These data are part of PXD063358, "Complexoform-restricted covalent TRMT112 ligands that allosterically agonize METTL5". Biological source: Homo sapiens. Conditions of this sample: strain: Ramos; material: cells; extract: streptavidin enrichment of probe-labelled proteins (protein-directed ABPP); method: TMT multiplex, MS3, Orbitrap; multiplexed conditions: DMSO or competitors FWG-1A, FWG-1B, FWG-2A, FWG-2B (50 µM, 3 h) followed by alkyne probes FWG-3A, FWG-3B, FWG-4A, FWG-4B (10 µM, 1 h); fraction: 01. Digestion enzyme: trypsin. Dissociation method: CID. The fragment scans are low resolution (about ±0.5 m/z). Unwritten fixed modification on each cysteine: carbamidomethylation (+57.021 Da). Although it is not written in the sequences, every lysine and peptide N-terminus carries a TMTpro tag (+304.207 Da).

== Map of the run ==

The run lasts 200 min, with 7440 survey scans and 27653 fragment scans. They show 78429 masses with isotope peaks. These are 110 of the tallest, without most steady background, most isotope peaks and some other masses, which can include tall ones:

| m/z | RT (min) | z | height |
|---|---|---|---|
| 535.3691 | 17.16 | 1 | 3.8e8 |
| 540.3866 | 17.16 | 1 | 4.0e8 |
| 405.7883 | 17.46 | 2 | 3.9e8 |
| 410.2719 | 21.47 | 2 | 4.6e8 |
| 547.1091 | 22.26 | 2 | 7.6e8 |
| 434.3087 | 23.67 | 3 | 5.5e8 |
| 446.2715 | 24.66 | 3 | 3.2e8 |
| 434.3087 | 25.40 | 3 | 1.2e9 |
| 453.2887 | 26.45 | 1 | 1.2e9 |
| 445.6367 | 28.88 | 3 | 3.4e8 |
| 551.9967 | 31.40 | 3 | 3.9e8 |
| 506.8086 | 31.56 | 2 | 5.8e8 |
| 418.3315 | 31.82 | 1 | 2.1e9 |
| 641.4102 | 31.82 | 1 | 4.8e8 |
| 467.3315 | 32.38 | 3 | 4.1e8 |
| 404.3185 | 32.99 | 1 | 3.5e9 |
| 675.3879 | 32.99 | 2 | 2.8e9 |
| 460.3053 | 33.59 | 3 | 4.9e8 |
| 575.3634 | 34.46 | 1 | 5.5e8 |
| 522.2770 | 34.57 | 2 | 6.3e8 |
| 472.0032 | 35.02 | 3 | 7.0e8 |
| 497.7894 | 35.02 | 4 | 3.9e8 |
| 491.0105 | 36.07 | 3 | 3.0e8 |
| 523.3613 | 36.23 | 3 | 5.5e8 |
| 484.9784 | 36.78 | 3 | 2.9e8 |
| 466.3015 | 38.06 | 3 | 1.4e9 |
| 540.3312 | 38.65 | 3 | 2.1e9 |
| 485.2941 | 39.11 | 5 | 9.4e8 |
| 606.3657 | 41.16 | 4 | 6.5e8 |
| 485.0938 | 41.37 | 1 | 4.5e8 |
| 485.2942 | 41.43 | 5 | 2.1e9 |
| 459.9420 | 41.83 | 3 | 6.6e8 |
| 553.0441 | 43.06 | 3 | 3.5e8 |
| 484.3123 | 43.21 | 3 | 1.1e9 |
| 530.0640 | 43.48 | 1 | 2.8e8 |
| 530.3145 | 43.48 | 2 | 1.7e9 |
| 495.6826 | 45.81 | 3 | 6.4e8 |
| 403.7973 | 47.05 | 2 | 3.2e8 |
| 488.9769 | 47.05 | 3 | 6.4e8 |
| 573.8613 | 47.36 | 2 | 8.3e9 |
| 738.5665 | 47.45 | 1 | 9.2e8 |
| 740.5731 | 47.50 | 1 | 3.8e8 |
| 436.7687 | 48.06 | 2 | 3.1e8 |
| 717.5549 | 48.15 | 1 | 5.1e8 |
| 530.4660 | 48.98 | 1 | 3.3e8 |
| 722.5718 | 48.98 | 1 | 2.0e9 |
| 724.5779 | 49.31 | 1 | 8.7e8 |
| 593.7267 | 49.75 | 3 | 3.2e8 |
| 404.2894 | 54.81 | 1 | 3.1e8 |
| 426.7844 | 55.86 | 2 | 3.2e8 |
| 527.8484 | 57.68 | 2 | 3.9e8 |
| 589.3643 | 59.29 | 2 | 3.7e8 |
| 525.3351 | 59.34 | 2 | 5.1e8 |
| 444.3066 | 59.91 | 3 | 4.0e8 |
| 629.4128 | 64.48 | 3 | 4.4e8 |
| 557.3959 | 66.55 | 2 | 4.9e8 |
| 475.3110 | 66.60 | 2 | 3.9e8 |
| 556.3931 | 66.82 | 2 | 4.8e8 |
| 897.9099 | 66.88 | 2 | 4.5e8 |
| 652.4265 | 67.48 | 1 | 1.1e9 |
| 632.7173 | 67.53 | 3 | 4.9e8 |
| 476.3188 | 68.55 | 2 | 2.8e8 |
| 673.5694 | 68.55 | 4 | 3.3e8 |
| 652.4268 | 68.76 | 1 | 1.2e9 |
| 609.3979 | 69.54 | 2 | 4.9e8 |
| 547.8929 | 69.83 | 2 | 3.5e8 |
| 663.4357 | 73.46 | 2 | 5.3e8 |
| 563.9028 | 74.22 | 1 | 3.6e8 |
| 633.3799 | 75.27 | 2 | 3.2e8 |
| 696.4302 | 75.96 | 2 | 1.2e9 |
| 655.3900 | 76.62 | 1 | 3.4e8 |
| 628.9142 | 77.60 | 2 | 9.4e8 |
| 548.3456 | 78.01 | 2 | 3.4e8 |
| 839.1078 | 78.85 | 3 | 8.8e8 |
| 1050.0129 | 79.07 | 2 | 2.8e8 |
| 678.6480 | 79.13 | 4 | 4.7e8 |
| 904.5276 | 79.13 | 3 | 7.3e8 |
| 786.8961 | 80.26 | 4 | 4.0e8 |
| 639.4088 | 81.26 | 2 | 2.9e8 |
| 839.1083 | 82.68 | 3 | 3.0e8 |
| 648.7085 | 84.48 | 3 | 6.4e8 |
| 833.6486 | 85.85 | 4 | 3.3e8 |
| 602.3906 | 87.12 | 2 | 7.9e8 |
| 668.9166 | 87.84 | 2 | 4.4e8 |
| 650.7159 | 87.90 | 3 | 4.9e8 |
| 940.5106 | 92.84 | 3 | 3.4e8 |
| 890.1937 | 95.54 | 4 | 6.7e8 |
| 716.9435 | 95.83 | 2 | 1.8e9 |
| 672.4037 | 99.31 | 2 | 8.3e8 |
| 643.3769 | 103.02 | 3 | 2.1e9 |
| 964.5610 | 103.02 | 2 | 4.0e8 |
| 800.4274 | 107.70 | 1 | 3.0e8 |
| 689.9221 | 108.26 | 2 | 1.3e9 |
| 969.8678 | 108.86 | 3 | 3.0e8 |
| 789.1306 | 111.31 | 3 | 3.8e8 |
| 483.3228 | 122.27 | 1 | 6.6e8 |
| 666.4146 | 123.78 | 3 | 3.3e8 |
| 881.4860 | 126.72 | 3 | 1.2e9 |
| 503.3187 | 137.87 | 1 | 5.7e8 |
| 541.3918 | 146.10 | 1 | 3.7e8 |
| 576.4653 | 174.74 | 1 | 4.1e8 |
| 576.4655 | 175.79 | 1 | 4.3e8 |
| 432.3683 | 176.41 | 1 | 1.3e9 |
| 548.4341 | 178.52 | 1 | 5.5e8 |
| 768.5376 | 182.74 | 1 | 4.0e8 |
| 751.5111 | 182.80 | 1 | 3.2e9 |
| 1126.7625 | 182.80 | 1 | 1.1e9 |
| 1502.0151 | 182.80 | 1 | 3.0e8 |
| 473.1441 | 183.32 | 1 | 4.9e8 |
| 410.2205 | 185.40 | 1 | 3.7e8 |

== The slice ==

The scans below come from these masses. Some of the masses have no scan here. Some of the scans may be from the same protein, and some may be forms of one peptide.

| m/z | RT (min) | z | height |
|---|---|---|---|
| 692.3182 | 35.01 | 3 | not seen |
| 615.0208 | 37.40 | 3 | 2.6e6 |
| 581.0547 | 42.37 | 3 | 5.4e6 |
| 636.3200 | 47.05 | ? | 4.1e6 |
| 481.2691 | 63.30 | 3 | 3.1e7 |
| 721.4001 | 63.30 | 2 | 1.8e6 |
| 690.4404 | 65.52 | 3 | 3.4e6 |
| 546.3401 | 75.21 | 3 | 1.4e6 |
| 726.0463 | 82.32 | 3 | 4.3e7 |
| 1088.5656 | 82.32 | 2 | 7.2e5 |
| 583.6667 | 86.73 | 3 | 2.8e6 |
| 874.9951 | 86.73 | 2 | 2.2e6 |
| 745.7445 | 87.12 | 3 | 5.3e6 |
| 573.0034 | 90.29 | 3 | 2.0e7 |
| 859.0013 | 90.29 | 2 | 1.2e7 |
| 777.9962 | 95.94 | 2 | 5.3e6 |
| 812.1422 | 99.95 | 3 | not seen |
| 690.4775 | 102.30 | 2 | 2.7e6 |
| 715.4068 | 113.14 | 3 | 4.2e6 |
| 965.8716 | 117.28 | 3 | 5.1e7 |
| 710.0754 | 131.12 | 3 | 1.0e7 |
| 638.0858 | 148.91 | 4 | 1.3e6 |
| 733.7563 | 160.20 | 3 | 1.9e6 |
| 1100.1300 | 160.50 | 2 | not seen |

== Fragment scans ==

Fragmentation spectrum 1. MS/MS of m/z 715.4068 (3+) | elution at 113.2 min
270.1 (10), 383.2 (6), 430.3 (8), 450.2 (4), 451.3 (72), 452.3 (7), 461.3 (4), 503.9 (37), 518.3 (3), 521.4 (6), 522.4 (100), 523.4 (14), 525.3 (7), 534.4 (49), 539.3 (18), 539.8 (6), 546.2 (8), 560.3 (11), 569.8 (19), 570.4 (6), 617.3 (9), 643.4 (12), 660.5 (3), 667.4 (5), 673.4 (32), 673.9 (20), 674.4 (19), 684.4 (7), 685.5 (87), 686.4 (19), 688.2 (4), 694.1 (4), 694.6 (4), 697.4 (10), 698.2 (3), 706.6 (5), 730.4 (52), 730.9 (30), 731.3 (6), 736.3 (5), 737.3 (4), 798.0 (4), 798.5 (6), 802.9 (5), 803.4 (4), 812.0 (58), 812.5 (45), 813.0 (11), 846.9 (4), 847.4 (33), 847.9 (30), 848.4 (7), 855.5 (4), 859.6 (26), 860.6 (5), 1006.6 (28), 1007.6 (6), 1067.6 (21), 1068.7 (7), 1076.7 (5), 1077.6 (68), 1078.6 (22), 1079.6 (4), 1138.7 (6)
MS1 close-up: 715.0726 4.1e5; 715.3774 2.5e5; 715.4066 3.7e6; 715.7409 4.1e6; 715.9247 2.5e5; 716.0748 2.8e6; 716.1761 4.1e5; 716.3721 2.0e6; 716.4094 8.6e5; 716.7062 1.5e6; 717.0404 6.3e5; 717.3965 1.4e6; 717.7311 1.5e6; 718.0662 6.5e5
Assignments: 451.3 y1; 522.4 y2; 685.5 y3; 798.5 y4; 855.5 y5; 1067.6 y7; 534.4 y7(2+); 1138.7 y8; 569.8 y8(2+); 643.4 y9(2+); 736.3 y10(2+); 461.3 b2; 560.3 b3; 673.4 b4; 859.6 b5; 1006.6 b6; 503.9 b6(2+); 1077.6 b7; 539.3 b7(2+); 673.9 b10(2+); 730.4 b11(2+); 812.0 b12(2+); 847.4 b13(2+); 667.4 y3-18; 802.9 b12-18(2+); 452.3 y1 isotope; 523.4 y2 isotope; 686.4 y3 isotope; 860.6 b5 isotope; 1007.6 b6 isotope; 1068.7 y7 isotope; 1078.6 b7 isotope
Peptide candidates:
- GVVLWM[Oxidation]APDGLYAK (firm, 99%)
Protein: Interferon regulatory factor 4 (IRF4, Q15306)

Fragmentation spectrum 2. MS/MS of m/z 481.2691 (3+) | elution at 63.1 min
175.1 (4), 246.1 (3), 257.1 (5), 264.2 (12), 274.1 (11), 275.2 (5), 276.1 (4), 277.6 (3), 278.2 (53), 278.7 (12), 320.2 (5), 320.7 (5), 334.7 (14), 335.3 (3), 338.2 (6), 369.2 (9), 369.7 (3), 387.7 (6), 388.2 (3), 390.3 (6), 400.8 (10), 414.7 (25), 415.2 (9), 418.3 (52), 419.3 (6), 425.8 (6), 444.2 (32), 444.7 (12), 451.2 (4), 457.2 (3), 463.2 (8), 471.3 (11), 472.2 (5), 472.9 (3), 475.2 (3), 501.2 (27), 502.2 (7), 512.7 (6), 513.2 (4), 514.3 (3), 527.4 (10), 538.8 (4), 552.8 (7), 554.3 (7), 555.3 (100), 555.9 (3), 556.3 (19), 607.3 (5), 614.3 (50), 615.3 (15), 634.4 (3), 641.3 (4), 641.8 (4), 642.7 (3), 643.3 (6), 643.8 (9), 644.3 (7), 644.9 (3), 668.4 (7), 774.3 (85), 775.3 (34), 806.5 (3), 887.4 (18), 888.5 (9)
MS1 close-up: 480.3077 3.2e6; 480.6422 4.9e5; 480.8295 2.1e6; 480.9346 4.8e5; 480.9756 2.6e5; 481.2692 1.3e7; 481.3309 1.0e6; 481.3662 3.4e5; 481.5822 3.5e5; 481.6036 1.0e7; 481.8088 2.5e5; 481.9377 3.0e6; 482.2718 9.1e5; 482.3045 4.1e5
Assignments: 175.1 y1; 338.2 y2; 501.2 y3; 614.3 y4; 774.3 y5; 387.7 y5(2+); 887.4 y6; 444.2 y6(2+); 512.7 y7(2+); 418.3 b1; 555.3 b2; 278.2 b2(2+); 668.4 b3; 334.7 b3(2+); 414.7 b4(2+); 471.3 b5(2+); 552.8 b6(2+); 634.4 b7(2+); 390.3 a1; 527.4 a2; 419.3 b1 isotope; 502.2 y3 isotope; 615.3 y4 isotope; 775.3 y5 isotope; 888.5 y6 isotope
Peptide candidates:
- LHICLYYR (firm, 99%)
Protein: Interferon regulatory factor 4 (IRF4, Q15306)

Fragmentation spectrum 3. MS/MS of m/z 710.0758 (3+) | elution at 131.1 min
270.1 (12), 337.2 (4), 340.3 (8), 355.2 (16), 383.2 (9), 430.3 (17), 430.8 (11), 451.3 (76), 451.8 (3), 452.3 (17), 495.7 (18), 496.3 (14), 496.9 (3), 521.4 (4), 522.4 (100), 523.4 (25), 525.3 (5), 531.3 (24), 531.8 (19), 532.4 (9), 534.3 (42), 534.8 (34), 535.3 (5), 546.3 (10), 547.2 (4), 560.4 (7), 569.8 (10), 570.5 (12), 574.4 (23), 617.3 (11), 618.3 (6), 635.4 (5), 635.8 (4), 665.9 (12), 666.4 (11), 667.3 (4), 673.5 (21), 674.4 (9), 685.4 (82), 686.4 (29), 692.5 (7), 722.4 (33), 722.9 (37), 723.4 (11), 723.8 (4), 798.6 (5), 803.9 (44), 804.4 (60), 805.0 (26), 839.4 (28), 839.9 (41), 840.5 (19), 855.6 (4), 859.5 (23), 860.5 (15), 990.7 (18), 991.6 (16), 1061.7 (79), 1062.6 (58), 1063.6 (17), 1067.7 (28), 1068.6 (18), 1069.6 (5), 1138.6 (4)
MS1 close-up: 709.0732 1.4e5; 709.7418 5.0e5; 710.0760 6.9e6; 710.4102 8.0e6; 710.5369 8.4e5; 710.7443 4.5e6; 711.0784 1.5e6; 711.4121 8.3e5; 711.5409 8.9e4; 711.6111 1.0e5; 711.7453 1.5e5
Relative to scan 1, the neutral mass is about 15.99 Da lighter. Recurring here: that scan's y2, y3, y4, y5, y7, y7(2+), y8 and y8(2+). Moved by the same mass, divided by the ion's charge: scan 1's b6 to 990.7, b7 to 1061.7, b7(2+) to 531.3, b10(2+) to 665.9, b12(2+) to 804.4.
Assignments: 451.3 y1; 522.4 y2; 685.4 y3; 798.6 y4; 855.6 y5; 1067.7 y7; 534.3 y7(2+); 1138.6 y8; 569.8 y8(2+); 635.4 y9(2+); 560.4 b3; 673.5 b4; 859.5 b5; 990.7 b6; 1061.7 b7; 531.3 b7(2+); 665.9 b10(2+); 722.9 b11(2+); 804.4 b12(2+); 839.9 b13(2+); 525.3 y7-18(2+); 523.4 y2 isotope; 674.4 b4 isotope; 686.4 y3 isotope; 860.5 b5 isotope; 1062.6 b7 isotope; 1068.6 y7 isotope
Peptide candidates:
- GVVLWMAPDGLYAK (firm, 99%)
Protein: Interferon regulatory factor 4 (IRF4, Q15306)

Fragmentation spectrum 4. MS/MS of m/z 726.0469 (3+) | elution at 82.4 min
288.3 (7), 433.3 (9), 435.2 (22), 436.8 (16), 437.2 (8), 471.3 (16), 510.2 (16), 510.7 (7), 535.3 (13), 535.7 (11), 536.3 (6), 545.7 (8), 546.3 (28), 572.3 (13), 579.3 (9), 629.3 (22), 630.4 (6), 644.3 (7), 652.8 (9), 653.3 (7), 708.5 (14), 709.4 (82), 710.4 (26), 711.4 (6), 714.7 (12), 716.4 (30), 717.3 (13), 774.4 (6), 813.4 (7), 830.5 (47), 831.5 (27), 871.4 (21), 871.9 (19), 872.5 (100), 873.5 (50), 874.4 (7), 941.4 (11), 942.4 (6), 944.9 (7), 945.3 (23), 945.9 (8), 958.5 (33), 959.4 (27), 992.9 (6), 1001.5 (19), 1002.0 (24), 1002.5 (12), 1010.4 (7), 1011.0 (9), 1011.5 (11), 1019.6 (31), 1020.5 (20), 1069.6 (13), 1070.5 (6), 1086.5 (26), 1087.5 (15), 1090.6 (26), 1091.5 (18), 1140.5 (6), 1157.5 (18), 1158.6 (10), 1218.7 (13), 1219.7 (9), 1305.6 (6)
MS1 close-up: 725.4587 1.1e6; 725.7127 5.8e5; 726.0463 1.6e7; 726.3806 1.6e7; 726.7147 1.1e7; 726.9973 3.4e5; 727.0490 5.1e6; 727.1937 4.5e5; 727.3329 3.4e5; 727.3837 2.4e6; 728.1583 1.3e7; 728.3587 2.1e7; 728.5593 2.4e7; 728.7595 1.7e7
Assignments: 288.3 y2; 435.2 y3; 572.3 y4; 629.3 y5; 716.4 y6; 830.5 y7; 958.5 y8; 1086.5 y9; 1157.5 y10; 579.3 y10(2+); 652.8 y11(2+); 433.3 b1; 546.3 b2; 709.4 b3; 436.8 b4(2+); 1019.6 b5; 1090.6 b6; 1218.7 b7; 774.4 b10(2+); 871.4 b12(2+); 945.3 b13(2+); 813.4 y7-17; 941.4 y8-17; 1140.5 y10-17; 872.5 b4 or y14(2+); 1001.5 b14(2+) or b5-18; 630.4 y5 isotope; 710.4 b3 isotope; 717.3 y6 isotope; 831.5 y7 isotope; 942.4 y8-17 isotope; 1020.5 b5 isotope; 1087.5 y9 isotope; 1091.5 b6 isotope; 1158.6 y10 isotope; 1219.7 b7 isotope
Peptide candidates:
- QLYYFAQQNSGHFLR (firm, 99%)
Protein: Interferon regulatory factor 4 (IRF4, Q15306)

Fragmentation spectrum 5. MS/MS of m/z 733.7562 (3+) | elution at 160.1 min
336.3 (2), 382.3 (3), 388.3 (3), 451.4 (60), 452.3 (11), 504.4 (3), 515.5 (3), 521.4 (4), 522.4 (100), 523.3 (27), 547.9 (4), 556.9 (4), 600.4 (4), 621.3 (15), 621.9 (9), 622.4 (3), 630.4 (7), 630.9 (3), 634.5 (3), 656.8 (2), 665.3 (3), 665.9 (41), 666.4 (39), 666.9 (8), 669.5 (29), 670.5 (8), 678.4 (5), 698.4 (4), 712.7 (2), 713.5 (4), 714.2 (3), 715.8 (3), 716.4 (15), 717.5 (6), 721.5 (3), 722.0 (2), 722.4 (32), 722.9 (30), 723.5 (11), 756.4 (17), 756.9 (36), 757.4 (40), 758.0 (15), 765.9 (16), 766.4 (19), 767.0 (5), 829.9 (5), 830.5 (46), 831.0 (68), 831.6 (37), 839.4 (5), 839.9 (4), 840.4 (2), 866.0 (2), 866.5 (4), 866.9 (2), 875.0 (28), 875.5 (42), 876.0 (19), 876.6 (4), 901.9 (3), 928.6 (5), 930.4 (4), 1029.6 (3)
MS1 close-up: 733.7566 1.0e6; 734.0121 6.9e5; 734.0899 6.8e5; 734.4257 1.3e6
Assignments: 451.4 y1; 522.4 y2; 669.5 y3; 756.4 y4; 928.6 b5; 1029.6 b6; 630.4 b8(2+); 665.9 b9(2+); 722.4 b10(2+); 765.9 b11(2+); 875.0 b13(2+); 621.3 b8-18(2+); 756.9 b11-18(2+); 830.5 b12-18(2+); 452.3 y1 isotope; 523.3 y2 isotope; 670.5 y3 isotope
Peptide candidates:
- LYFSLTTEALSFAK (good, 90%)
Protein: Ras GTPase-activating protein 4 (RASA4, O43374) (or a close relative)

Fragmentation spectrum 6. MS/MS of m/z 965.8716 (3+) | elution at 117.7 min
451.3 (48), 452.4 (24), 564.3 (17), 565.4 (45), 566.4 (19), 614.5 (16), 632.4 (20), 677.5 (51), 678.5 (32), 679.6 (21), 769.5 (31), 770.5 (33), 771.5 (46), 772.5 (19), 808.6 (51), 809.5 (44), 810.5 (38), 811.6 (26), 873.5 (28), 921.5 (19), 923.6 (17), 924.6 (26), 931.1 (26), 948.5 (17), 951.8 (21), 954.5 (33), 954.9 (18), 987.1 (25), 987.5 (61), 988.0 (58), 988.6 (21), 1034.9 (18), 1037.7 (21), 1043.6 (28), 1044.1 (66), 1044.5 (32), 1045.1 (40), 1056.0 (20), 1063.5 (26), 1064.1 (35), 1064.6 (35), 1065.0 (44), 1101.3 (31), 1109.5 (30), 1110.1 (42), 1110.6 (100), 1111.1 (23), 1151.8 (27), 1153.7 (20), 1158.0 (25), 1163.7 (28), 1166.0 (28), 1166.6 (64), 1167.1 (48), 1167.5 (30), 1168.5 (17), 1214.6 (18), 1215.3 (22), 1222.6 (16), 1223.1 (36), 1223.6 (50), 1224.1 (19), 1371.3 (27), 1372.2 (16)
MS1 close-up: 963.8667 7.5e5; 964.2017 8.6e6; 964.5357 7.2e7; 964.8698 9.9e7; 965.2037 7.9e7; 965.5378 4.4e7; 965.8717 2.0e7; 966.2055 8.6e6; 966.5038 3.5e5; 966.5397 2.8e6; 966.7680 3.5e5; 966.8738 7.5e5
Assignments: none made
Peptide candidates: no peptide assigned

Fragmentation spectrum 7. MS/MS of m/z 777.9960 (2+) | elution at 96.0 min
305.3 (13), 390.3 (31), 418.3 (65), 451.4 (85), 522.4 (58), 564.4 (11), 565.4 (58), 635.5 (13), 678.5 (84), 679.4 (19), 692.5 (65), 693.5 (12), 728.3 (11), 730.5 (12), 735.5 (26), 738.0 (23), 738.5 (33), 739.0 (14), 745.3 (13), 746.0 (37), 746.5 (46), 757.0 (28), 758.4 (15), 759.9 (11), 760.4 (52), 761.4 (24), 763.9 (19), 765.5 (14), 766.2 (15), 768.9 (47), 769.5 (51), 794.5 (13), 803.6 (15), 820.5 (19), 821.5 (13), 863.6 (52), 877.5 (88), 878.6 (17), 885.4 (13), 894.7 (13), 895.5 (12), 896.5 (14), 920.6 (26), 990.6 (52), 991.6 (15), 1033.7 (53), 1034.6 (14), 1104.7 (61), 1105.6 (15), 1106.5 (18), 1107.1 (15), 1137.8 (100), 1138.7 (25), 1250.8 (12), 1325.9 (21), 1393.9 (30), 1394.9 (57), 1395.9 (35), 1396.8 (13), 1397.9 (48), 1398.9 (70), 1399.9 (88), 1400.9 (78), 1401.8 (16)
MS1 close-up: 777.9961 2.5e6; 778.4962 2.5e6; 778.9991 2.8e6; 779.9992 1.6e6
Assignments: 451.4 y1; 522.4 y2; 635.5 y3; 692.5 y4; 820.5 y5; 877.5 y6; 990.6 y7; 1137.8 y8; 418.3 b1; 565.4 b2; 678.5 b3; 735.5 b4; 863.6 b5; 920.6 b6; 1033.7 b7; 1104.7 b8; 803.6 y5-17; 390.3 a1; 768.9 precursor-18(2+); 679.4 b3 isotope; 693.5 y4 isotope; 878.6 y6 isotope; 991.6 y7 isotope; 1034.6 b7 isotope; 1105.6 b8 isotope; 1138.7 y8 isotope
Peptide candidates:
- LFLGQGLAK (firm, 99%)
Protein: Ras GTPase-activating protein 4 (RASA4, O43374) (or a close relative)

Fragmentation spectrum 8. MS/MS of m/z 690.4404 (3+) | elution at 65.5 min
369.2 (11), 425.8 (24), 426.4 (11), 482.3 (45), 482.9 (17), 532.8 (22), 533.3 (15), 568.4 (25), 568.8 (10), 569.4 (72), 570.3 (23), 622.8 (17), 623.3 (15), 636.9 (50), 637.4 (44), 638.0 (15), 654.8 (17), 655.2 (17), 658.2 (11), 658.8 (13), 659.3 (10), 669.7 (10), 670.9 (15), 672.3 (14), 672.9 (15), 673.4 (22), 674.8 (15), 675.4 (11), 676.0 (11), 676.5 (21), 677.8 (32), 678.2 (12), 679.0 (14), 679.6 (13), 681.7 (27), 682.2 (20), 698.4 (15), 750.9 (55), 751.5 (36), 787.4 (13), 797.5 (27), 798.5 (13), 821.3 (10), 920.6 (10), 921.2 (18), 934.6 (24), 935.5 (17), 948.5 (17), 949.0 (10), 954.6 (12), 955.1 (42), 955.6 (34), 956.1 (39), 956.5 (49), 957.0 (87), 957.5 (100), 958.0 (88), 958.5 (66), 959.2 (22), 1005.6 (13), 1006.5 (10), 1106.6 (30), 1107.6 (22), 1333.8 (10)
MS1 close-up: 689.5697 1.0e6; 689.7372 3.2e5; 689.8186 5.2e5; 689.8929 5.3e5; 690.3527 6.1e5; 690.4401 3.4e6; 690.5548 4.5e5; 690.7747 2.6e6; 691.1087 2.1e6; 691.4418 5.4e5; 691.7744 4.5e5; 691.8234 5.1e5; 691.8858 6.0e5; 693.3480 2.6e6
Assignments: 569.4 y5; 698.4 y6; 797.5 y7; 934.6 y8; 1005.6 y9; 1106.6 y10; 369.2 b1(2+); 425.8 b2(2+); 482.3 b3(2+); 532.8 b4(2+); 568.4 b5(2+); 636.9 b6(2+); 750.9 b8(2+); 948.5 b12(2+); 570.3 y5 isotope; 798.5 y7 isotope; 935.5 y8 isotope; 1006.5 y9 isotope; 1107.6 y10 isotope
Peptide candidates:
- KLITAHVEPLLAR (firm, 99%)
Protein: Interferon regulatory factor 4 (IRF4, Q15306)

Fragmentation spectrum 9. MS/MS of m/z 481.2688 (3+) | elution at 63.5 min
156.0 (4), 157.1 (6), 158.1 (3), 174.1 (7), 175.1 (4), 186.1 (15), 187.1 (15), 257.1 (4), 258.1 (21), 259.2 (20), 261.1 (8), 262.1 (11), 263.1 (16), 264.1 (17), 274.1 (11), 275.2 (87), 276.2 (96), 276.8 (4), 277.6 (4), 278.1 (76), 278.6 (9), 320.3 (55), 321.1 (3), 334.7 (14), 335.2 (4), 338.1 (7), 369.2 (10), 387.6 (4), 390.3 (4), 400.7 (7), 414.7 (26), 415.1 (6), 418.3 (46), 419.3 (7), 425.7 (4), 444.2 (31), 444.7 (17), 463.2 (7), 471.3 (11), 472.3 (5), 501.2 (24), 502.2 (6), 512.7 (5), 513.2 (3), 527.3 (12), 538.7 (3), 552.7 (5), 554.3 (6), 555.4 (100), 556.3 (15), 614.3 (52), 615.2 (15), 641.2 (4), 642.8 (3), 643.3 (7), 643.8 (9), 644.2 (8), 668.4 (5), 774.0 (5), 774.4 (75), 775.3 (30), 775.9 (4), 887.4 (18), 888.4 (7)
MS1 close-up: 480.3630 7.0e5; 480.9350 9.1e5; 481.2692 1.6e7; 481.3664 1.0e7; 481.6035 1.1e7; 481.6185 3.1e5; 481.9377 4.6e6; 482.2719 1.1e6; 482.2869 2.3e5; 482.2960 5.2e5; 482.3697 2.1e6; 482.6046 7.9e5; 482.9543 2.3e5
The same precursor as scan 2 and at about the same time. Recurring here: scan 2's y2, y3, y4, y5, y5(2+), y6, y6(2+) and y7(2+).
Assignments: 338.1 y2; 501.2 y3; 614.3 y4; 774.4 y5; 387.6 y5(2+); 887.4 y6; 444.2 y6(2+); 512.7 y7(2+); 418.3 b1; 555.4 b2; 278.1 b2(2+); 668.4 b3; 334.7 b3(2+); 414.7 b4(2+); 471.3 b5(2+); 552.7 b6(2+); 157.1 y1-18; 320.3 y2-18; 390.3 a1; 527.3 a2; 419.3 b1 isotope; 502.2 y3 isotope; 556.3 b2 isotope; 615.2 y4 isotope; 775.3 y5 isotope; 888.4 y6 isotope
Peptide candidates:
- LHICLYYR (firm, 99%)
Protein: Interferon regulatory factor 4 (IRF4, Q15306)

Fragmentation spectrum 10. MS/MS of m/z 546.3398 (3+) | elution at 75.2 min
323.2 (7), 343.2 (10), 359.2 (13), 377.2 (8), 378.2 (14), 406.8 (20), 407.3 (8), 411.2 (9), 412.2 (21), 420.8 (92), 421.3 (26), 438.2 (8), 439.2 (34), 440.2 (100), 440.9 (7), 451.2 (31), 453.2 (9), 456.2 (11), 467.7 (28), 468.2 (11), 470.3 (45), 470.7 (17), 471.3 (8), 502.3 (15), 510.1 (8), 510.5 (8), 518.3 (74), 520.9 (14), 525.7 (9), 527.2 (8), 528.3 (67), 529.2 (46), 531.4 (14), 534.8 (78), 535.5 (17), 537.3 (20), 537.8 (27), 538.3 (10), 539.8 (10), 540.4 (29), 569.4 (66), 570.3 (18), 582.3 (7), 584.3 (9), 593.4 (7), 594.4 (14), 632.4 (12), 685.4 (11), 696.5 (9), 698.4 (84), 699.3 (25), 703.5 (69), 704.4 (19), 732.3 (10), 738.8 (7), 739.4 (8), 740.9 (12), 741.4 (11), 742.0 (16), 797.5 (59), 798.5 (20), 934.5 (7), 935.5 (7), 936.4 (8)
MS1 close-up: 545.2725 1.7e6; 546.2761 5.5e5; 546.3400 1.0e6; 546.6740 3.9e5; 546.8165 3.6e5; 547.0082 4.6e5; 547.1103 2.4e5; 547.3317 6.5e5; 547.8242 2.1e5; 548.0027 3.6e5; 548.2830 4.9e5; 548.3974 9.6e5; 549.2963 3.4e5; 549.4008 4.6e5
Against scan 8, this peptide measures about 432.30 Da lighter. Shared peaks include scan 8's y5, y6, y7 and y8. Moved by the same mass, divided by the ion's charge: scan 8's b6(2+) to 420.8 (b5(2+) here), b8(2+) to 534.8 (b7(2+) here), b12(2+) to 732.3 (b11(2+) here).
Assignments: 359.2 y3; 569.4 y5; 698.4 y6; 797.5 y7; 934.5 y8; 467.7 y8(2+); 531.4 b2; 632.4 b3; 703.5 b4; 420.8 b5(2+); 470.3 b6(2+); 534.8 b7(2+); 696.5 b10(2+); 732.3 b11(2+); 685.4 b4-18; 570.3 y5 isotope; 699.3 y6 isotope; 704.4 b4 isotope; 798.5 y7 isotope
Peptide candidates:
- LITAHVEPLLAR (firm, 99%)
Protein: Interferon regulatory factor 4 (IRF4, Q15306)

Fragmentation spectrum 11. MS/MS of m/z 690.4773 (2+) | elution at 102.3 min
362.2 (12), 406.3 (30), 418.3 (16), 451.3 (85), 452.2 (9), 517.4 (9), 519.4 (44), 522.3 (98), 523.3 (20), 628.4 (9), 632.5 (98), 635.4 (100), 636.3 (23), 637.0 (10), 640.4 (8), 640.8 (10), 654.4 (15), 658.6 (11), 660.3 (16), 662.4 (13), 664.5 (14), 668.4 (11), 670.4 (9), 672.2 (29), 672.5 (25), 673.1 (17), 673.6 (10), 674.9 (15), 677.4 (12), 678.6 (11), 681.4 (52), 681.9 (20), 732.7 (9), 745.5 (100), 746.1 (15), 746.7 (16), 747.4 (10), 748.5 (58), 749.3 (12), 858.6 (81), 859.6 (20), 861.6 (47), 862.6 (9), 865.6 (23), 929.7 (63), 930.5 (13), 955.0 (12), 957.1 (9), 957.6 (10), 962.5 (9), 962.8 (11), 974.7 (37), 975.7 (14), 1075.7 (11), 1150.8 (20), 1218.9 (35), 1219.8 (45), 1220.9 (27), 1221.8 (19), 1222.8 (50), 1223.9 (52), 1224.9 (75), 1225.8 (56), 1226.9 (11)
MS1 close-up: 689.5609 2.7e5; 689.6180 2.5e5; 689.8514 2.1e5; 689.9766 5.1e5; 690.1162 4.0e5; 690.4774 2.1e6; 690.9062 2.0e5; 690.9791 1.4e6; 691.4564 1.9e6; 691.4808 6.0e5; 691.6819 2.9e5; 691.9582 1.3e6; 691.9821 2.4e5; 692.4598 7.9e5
Assignments: 451.3 y1; 522.3 y2; 635.4 y3; 748.5 y4; 861.6 y5; 974.7 y6; 406.3 b1; 519.4 b2; 632.5 b3; 745.5 b4; 858.6 b5; 929.7 b6; 681.4 precursor-18(2+); 452.2 y1 isotope; 523.3 y2 isotope; 636.3 y3 isotope; 749.3 y4 isotope; 859.6 b5 isotope; 862.6 y5 isotope; 930.5 b6 isotope; 975.7 y6 isotope
Peptide candidates:
- TLLLLAK (firm, 99%)
Protein: Ras GTPase-activating protein 4 (RASA4, O43374) (or a close relative)

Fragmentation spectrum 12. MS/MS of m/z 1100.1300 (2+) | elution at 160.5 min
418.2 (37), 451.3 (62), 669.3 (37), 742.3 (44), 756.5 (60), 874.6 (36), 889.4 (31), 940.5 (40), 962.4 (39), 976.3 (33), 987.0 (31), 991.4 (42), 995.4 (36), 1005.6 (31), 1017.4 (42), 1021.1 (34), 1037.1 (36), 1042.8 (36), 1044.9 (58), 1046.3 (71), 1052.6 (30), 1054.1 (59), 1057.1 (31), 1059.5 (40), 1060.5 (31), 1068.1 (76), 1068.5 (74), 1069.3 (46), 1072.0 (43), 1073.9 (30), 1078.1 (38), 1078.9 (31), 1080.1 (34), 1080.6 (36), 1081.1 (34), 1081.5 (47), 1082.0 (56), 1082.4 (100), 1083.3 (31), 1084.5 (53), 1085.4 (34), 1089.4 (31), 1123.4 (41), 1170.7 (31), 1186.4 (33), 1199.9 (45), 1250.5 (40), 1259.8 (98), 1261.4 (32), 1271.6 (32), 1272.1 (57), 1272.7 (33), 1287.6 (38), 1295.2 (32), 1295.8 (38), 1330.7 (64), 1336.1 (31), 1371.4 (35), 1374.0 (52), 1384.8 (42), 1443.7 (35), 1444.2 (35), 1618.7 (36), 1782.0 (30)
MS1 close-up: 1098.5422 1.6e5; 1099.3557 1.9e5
Same neutral mass as scan 5, in a different charge state and at about the same time. Shared peaks include that scan's y1, y3 and y4.
Assignments: 451.3 y1; 669.3 y3; 756.5 y4; 940.5 y6; 1170.7 y8; 1271.6 y9; 1384.8 y10; 1618.7 y12; 1782.0 y13; 418.2 b1; 1259.8 b8; 1330.7 b9; 1443.7 b10; 1052.6 y7-17
Peptide candidates:
- LYFSLTTEALSFAK (firm, 99%)
Protein: Ras GTPase-activating protein 4 (RASA4, O43374) (or a close relative)

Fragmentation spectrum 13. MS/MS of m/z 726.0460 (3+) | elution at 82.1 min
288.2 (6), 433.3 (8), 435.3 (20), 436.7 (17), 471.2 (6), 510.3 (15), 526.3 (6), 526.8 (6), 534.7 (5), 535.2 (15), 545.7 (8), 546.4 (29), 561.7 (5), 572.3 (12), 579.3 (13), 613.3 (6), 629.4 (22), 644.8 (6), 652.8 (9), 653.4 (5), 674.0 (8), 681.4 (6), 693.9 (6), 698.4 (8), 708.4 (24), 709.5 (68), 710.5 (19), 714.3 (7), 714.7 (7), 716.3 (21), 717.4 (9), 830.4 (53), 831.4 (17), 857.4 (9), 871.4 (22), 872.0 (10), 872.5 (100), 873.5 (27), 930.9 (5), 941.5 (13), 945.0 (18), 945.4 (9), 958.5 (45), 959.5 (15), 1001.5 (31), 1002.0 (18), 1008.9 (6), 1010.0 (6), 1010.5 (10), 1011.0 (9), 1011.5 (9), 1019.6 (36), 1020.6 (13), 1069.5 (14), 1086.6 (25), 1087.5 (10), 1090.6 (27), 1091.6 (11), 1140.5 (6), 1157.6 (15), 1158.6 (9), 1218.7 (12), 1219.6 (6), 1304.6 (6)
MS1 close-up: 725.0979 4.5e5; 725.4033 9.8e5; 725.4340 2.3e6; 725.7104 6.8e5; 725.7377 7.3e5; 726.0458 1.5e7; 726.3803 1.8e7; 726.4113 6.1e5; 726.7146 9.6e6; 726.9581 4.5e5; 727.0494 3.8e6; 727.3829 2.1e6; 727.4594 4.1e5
Same precursor as scan 4 and at about the same time. The peaks in common include that scan's y5, y6, y7, y8, y9, y10, y10(2+) and y11(2+).
Assignments: 288.2 y2; 435.3 y3; 572.3 y4; 629.4 y5; 716.3 y6; 830.4 y7; 958.5 y8; 1086.6 y9; 1157.6 y10; 579.3 y10(2+); 1304.6 y11; 652.8 y11(2+); 433.3 b1; 546.4 b2; 709.5 b3; 1019.6 b5; 1090.6 b6; 1218.7 b7; 674.0 b8(2+); 871.4 b12(2+); 945.0 b13(2+); 1001.5 b14(2+); 698.4 y6-18; 941.5 y8-17; 1069.5 y9-17; 534.7 y9-18(2+); 1140.5 y10-17; 681.4 a3; 872.5 b4 or y14(2+); 710.5 b3 isotope; 717.4 y6 isotope; 831.4 y7 isotope; 959.5 y8 isotope; 1020.6 b5 isotope; 1087.5 y9 isotope; 1091.6 b6 isotope; 1158.6 y10 isotope; 1219.6 b7 isotope
Peptide candidates:
- QLYYFAQQNSGHFLR (firm, 99%)
Protein: Interferon regulatory factor 4 (IRF4, Q15306)

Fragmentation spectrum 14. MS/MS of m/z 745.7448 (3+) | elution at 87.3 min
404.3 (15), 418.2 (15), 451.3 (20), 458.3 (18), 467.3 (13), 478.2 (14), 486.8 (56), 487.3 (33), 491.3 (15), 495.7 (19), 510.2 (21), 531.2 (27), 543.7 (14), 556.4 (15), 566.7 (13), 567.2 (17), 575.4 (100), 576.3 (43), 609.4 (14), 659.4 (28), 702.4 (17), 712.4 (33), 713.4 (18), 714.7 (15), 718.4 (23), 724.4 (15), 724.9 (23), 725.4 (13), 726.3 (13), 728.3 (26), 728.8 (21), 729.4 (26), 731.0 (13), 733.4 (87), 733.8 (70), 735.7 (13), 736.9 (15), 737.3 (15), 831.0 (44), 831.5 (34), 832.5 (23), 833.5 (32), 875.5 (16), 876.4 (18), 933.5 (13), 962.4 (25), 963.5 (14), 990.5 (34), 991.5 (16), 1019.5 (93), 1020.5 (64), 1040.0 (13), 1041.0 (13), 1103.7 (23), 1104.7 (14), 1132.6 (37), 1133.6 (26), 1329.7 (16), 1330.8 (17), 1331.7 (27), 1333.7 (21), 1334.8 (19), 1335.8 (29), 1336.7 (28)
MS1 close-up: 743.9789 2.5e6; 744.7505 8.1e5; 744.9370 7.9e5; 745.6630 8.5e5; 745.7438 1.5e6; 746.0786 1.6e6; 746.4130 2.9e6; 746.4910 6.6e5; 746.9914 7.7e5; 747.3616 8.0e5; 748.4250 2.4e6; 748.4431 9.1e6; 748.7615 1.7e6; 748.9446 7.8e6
Assignments: 478.2 y4; 575.4 y5; 712.4 y6; 875.5 y7; 962.4 y8; 1019.5 y9; 510.2 y9(2+); 1132.6 y10; 566.7 y10(2+); 702.4 y13(2+); 404.3 b1; 491.3 b2; 718.4 b4; 933.5 b6; 990.5 b7; 1103.7 b8; 609.4 b9(2+); 831.0 b13(2+); 576.3 y5 isotope; 713.4 y6 isotope; 963.5 y8 isotope; 991.5 b7 isotope; 1020.5 y9 isotope; 1104.7 b8 isotope; 1133.6 y10 isotope
Peptide candidates:
- VSINNTGLLGSYHPGVFR (firm, 99%)
Protein: Ras GTPase-activating protein 4 (RASA4, O43374) (or a close relative)

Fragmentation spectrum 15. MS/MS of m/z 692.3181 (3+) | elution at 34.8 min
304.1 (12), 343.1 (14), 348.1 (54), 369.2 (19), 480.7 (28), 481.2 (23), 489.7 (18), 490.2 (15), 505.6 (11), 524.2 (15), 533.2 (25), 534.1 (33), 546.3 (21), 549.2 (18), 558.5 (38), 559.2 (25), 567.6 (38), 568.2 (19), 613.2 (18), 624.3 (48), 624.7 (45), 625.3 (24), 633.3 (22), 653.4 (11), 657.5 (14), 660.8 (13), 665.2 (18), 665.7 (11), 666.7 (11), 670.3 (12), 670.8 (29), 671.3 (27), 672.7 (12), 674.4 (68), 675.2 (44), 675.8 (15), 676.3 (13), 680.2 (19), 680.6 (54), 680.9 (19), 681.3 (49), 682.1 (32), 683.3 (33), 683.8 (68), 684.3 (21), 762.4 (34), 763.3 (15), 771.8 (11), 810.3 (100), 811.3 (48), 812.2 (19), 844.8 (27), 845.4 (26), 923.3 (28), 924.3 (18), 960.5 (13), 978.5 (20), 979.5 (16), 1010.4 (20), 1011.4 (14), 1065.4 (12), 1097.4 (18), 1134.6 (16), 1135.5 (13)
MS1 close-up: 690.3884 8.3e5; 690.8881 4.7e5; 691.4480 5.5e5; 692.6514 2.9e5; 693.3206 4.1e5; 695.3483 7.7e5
Assignments: 304.1 y2; 534.1 y4; 681.3 y5; 810.3 y6; 923.3 y7; 1010.4 y8; 505.6 y8(2+); 1097.4 y9; 549.2 y9(2+); 657.5 y11(2+); 546.3 b2; 762.4 b4; 978.5 b6; 1065.4 b7; 533.2 b7(2+); 771.8 b11(2+); 524.2 b7-18(2+); 624.3 b9-18(2+); 633.3 b3 or b9(2+); 763.3 b4 isotope; 811.3 y6 isotope; 924.3 y7 isotope; 979.5 b6 isotope; 1011.4 y8 isotope
Peptide candidates:
- QLSESESSLEM[Oxidation]DDER (firm, 99%)
Protein: Coiled-coil domain-containing protein 6 (CCDC6, Q16204)

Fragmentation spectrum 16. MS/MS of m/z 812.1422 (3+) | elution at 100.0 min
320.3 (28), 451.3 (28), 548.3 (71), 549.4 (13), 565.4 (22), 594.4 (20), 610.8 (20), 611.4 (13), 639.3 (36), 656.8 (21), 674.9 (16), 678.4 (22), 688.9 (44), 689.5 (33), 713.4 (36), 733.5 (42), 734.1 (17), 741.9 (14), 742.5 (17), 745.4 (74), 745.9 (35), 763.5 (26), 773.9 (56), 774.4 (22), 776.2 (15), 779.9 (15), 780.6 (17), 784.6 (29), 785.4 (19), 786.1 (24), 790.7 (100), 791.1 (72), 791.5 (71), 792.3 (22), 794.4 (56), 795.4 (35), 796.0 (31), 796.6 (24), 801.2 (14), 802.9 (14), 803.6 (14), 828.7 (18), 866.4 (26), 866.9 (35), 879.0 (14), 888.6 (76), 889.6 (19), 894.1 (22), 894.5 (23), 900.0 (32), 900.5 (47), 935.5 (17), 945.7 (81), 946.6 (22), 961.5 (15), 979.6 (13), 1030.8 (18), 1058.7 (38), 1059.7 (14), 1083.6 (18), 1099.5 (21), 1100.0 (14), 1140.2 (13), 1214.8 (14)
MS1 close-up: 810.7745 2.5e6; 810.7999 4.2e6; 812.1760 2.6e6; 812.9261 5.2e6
Assignments: 451.3 y1; 565.4 y2; 678.4 y3; 791.5 y4; 888.6 y5; 945.7 y6; 1058.7 y7; 1214.8 y9; 1083.6 b7; 610.8 b8(2+); 639.3 b9(2+); 688.9 b10(2+); 745.4 b11(2+); 773.9 b12(2+); 935.5 b15(2+); 548.3 y2-17; 879.0 b14(2+) or y13(2+); 549.4 y2-17 isotope; 792.3 y4 isotope; 889.6 y5 isotope; 946.6 y6 isotope; 1059.7 y7 isotope
Peptide candidates:
- VAGM[Oxidation]QYLHGVLGPIINK (firm, 99%)
Protein: Ras GTPase-activating protein 4 (RASA4, O43374) (or a close relative)

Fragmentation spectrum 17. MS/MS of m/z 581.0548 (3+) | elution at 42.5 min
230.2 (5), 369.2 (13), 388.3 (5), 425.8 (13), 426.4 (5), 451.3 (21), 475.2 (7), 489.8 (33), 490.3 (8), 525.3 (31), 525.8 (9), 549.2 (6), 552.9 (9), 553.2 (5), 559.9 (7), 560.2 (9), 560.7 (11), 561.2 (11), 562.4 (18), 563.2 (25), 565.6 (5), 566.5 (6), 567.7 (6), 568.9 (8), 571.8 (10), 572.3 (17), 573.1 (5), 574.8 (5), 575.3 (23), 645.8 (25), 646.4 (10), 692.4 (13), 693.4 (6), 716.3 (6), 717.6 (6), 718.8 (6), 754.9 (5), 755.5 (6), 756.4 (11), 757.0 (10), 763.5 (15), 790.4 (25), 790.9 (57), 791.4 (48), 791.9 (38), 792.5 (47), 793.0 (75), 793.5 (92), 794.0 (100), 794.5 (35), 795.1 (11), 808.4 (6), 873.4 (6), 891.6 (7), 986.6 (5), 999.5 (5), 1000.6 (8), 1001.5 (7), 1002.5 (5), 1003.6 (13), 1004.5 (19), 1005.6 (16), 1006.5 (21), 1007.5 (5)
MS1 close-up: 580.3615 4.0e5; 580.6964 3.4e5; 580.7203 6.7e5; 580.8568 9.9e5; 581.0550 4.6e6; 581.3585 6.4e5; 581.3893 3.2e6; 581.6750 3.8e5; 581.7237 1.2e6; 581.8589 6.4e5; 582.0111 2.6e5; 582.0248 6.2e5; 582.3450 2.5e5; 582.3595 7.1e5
Assignments: 451.3 y1; 692.4 y3; 763.5 y4; 891.6 y5; 1004.5 y6; 369.2 b1(2+); 425.8 b2(2+); 489.8 b3(2+); 525.3 b4(2+); 645.8 b6(2+); 562.4 y2-17; 575.3 precursor-18(3+); 693.4 y3 isotope
Peptide candidates:
- KIQALQK (good, 85%)
- KLQALQK (speculative, 10%)
Protein: Coiled-coil domain-containing protein 6 (CCDC6, Q16204) (or a close relative)

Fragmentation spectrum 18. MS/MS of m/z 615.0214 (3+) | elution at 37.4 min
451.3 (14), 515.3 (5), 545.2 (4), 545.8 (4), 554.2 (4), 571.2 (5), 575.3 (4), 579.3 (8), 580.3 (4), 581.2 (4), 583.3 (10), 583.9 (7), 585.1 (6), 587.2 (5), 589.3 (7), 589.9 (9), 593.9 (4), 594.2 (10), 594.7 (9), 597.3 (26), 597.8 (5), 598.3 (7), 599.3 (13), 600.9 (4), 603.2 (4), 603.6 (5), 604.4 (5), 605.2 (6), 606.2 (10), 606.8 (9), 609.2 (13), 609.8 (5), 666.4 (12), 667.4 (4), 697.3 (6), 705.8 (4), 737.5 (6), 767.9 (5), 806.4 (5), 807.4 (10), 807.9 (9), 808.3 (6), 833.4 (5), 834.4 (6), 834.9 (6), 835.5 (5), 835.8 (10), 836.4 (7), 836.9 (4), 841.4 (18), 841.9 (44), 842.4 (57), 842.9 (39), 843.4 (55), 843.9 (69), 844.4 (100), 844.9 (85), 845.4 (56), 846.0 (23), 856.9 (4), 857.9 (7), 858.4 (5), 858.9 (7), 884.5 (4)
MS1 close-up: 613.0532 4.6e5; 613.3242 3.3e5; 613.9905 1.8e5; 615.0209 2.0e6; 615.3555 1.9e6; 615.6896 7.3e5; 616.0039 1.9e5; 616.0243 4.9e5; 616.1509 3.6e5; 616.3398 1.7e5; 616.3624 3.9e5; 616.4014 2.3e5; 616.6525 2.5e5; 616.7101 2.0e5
Assignments: 451.3 y1; 579.3 y2; 666.4 y3; 737.5 y4; 884.5 y5; 609.2 precursor-18(3+); 667.4 y3 isotope
Peptide candidates:
- CRPLQFASQK (good, 90%)
Protein: Cytoplasmic tRNA 2-thiolation protein 1 (CTU1, Q7Z7A3)

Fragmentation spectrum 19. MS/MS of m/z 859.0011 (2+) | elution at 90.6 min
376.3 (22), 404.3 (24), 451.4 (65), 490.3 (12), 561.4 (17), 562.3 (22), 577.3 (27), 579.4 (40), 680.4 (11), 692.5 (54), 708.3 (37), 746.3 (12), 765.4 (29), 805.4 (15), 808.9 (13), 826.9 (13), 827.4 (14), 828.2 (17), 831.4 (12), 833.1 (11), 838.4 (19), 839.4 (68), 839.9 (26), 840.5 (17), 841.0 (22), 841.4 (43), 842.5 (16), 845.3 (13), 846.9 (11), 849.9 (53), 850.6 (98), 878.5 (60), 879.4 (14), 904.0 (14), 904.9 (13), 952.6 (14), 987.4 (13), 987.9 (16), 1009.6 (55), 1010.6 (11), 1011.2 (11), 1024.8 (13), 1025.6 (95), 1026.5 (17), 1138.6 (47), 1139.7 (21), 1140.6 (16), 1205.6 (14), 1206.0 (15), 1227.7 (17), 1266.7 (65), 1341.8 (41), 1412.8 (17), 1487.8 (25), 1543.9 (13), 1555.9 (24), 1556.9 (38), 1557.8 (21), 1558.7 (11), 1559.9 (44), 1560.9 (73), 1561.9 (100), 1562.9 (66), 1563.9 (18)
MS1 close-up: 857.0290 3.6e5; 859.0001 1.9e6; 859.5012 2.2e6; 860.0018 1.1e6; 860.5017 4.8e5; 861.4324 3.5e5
Assignments: 451.4 y1; 579.4 y2; 692.5 y3; 839.4 y4; 952.6 y5; 1009.6 y6; 1227.7 y8; 1341.8 y9; 376.3 b1; 490.3 b2; 577.3 b3; 708.3 b4; 765.4 b5; 878.5 b6; 1025.6 b7; 1138.6 b8; 1266.7 b9; 561.4 y2-18; 680.4 a4; 849.9 precursor-18(2+); 879.4 b6 isotope; 1010.6 y6 isotope; 1026.5 b7 isotope; 1139.7 b8 isotope
Peptide candidates:
- ANSMGLFLQK (firm, 99%)
Protein: Squalene synthase (FDFT1, P37268)

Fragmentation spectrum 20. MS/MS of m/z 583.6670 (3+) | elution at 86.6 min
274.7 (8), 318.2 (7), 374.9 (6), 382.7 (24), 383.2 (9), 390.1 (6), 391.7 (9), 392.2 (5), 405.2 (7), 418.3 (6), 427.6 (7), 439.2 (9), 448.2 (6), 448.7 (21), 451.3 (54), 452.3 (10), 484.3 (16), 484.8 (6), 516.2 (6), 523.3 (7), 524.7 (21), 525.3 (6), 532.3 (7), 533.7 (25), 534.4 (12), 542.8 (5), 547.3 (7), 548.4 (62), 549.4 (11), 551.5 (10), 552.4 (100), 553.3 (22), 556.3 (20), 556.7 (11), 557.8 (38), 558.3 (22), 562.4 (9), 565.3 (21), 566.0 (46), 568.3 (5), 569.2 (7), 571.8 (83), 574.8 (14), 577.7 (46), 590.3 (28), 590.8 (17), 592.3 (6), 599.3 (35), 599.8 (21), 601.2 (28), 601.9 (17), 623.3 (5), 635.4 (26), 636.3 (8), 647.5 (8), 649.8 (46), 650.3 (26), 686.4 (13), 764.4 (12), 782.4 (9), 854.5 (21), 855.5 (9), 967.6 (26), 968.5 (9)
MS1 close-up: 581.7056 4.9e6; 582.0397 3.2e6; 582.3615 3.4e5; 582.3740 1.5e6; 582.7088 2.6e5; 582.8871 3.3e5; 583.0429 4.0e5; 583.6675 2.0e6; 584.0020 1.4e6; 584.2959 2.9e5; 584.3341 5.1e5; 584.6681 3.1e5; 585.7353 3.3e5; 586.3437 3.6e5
Assignments: 451.3 y1; 548.4 y2; 274.7 y2(2+); 635.4 y3; 318.2 y3(2+); 782.4 y4; 448.7 y5(2+); 532.3 y7(2+); 599.3 b2; 686.4 b3; 854.5 b5; 967.6 b6; 557.8 b7(2+); 601.2 b8(2+); 650.3 b9(2+); 764.4 y4-18; 523.3 y7-18(2+); 592.3 b8-18(2+); 484.3 b6(2+) or y6(2+); 577.7 precursor-18(3+); 549.4 y2 isotope; 636.3 y3 isotope; 855.5 b5 isotope; 968.5 b6 isotope
Peptide candidates:
- FFSPAIM[Oxidation]SPK (firm, 99%)
Protein: Ras GTPase-activating protein 4 (RASA4, O43374) (or a close relative)

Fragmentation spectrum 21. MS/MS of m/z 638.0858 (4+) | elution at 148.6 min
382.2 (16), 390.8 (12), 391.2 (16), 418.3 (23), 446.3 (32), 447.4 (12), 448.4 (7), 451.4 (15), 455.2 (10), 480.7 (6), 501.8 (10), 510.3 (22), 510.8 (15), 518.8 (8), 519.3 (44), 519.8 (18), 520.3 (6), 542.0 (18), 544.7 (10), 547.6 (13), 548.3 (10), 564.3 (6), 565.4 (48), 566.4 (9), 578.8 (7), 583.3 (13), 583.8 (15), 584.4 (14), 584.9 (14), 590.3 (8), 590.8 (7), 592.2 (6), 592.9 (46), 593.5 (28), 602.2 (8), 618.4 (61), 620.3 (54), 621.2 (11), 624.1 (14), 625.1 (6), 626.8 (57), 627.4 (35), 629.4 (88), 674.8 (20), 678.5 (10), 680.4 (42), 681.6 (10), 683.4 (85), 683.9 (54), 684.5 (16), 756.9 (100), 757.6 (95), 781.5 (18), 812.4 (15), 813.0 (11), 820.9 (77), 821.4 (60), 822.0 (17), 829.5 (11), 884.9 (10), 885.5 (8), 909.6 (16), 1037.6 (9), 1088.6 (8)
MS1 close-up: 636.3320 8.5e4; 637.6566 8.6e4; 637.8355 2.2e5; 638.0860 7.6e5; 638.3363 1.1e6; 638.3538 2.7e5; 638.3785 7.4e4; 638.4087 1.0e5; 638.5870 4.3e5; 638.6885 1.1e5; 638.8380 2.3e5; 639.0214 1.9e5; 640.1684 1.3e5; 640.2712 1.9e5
Assignments: 518.8 y9(2+); 583.3 y10(2+); 626.8 y11(2+); 683.4 y12(2+); 756.9 y13(2+); 820.9 y14(2+); 884.9 y15(2+); 590.3 y15(3+); 418.3 b1; 565.4 b2; 680.4 b3; 781.5 b4; 909.6 b5; 1037.6 b6; 566.4 b2 isotope; 681.6 b3 isotope
Peptide candidates:
- LFDTQQFLSELQAFAHHGR (firm, 99%)
Protein: Interferon regulatory factor 4 (IRF4, Q15306)

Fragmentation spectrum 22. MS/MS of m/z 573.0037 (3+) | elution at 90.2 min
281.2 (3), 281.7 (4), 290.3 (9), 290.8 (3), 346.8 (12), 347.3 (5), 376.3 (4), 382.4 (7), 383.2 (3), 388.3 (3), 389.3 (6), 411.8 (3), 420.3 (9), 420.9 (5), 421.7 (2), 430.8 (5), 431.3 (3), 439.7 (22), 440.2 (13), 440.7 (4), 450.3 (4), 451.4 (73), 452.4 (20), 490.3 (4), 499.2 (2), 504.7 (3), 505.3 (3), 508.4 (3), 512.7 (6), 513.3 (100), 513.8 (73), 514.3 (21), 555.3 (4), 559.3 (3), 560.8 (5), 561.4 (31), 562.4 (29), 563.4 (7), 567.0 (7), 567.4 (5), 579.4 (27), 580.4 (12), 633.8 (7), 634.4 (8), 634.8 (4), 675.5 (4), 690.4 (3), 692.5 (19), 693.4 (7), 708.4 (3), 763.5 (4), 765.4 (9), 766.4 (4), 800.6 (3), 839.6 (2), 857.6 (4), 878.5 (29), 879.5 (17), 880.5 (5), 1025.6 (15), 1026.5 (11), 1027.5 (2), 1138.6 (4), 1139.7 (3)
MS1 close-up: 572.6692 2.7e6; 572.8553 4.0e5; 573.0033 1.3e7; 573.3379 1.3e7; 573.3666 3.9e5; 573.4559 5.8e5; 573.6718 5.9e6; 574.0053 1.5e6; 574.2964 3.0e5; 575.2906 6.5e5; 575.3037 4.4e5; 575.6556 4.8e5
The same neutral mass as scan 19, in a different charge state and at about the same time. The peaks in common include scan 19's b5, b6, b7, b8, y1, y2, y3 and y4.
Assignments: 451.4 y1; 579.4 y2; 290.3 y2(2+); 692.5 y3; 346.8 y3(2+); 839.6 y4; 420.3 y4(2+); 376.3 b1; 490.3 b2; 708.4 b4; 765.4 b5; 878.5 b6; 439.7 b6(2+); 1025.6 b7; 513.3 b7(2+); 1138.6 b8; 633.8 b9(2+); 561.4 y2-18; 675.5 y3-17; 559.3 b3-18; 690.4 b4-18; 452.4 y1 isotope; 580.4 y2 isotope; 693.4 y3 isotope; 766.4 b5 isotope; 879.5 b6 isotope; 1026.5 b7 isotope; 1139.7 b8 isotope
Peptide candidates:
- ANSMGLFLQK (firm, 99%)
Protein: Squalene synthase (FDFT1, P37268)

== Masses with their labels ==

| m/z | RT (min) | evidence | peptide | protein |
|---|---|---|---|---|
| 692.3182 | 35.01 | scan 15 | QLSESESSLEM[Oxidation]DDER | CCDC6 |
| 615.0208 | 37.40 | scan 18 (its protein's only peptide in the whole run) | CRPLQFASQK | CTU1 (rests on one peptide) |
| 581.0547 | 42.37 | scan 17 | KIQALQK | CCDC6 (or a close relative) |
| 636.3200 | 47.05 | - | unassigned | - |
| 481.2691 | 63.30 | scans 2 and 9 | LHICLYYR | IRF4 |
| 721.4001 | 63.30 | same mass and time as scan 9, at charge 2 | LHICLYYR | IRF4 |
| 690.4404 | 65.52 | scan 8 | KLITAHVEPLLAR | IRF4 |
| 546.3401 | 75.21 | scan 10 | LITAHVEPLLAR | IRF4 |
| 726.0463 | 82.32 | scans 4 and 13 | QLYYFAQQNSGHFLR | IRF4 |
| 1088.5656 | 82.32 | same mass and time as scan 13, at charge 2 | QLYYFAQQNSGHFLR | IRF4 |
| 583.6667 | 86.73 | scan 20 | FFSPAIM[Oxidation]SPK | RASA4 (or a close relative) |
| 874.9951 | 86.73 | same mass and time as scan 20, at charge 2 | FFSPAIM[Oxidation]SPK | RASA4 (or a close relative) |
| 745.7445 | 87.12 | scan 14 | VSINNTGLLGSYHPGVFR | RASA4 (or a close relative) |
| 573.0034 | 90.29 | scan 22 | ANSMGLFLQK | FDFT1 |
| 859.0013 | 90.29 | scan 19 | ANSMGLFLQK | FDFT1 |
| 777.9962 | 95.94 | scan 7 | LFLGQGLAK | RASA4 (or a close relative) |
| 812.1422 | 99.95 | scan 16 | VAGM[Oxidation]QYLHGVLGPIINK | RASA4 (or a close relative) |
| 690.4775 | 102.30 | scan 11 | TLLLLAK | RASA4 (or a close relative) |
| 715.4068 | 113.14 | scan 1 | GVVLWM[Oxidation]APDGLYAK | IRF4 |
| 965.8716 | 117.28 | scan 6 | unassigned | - |
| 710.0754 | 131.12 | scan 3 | GVVLWMAPDGLYAK | IRF4 |
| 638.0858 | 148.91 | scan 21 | LFDTQQFLSELQAFAHHGR | IRF4 |
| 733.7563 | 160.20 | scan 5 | LYFSLTTEALSFAK | RASA4 (or a close relative) |
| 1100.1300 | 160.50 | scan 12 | LYFSLTTEALSFAK | RASA4 (or a close relative) |

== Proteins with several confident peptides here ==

- Scans 1, 2, 3, 4, 8, 9, 10, 13 and 21: 6 peptides of Interferon regulatory factor 4 (IRF4, Q15306). These scans cover residues 252-259, 314-327, 358-376 and 399-426 of its 451 residues.
- Scans 5, 7, 11, 12, 14, 16 and 20: 6 peptides of Ras GTPase-activating protein 4 (RASA4, O43374). These scans cover residues 313-321, 358-374, 474-483, 499-505, 592-605 and 671-688 of its 803 residues. Each could also come from a close relative.
- Scans 15 and 17: 2 peptides of Coiled-coil domain-containing protein 6 (CCDC6, Q16204). These scans cover residues 119-125 and 321-335 of its 474 residues. 1 of the peptides could also come from a close relative.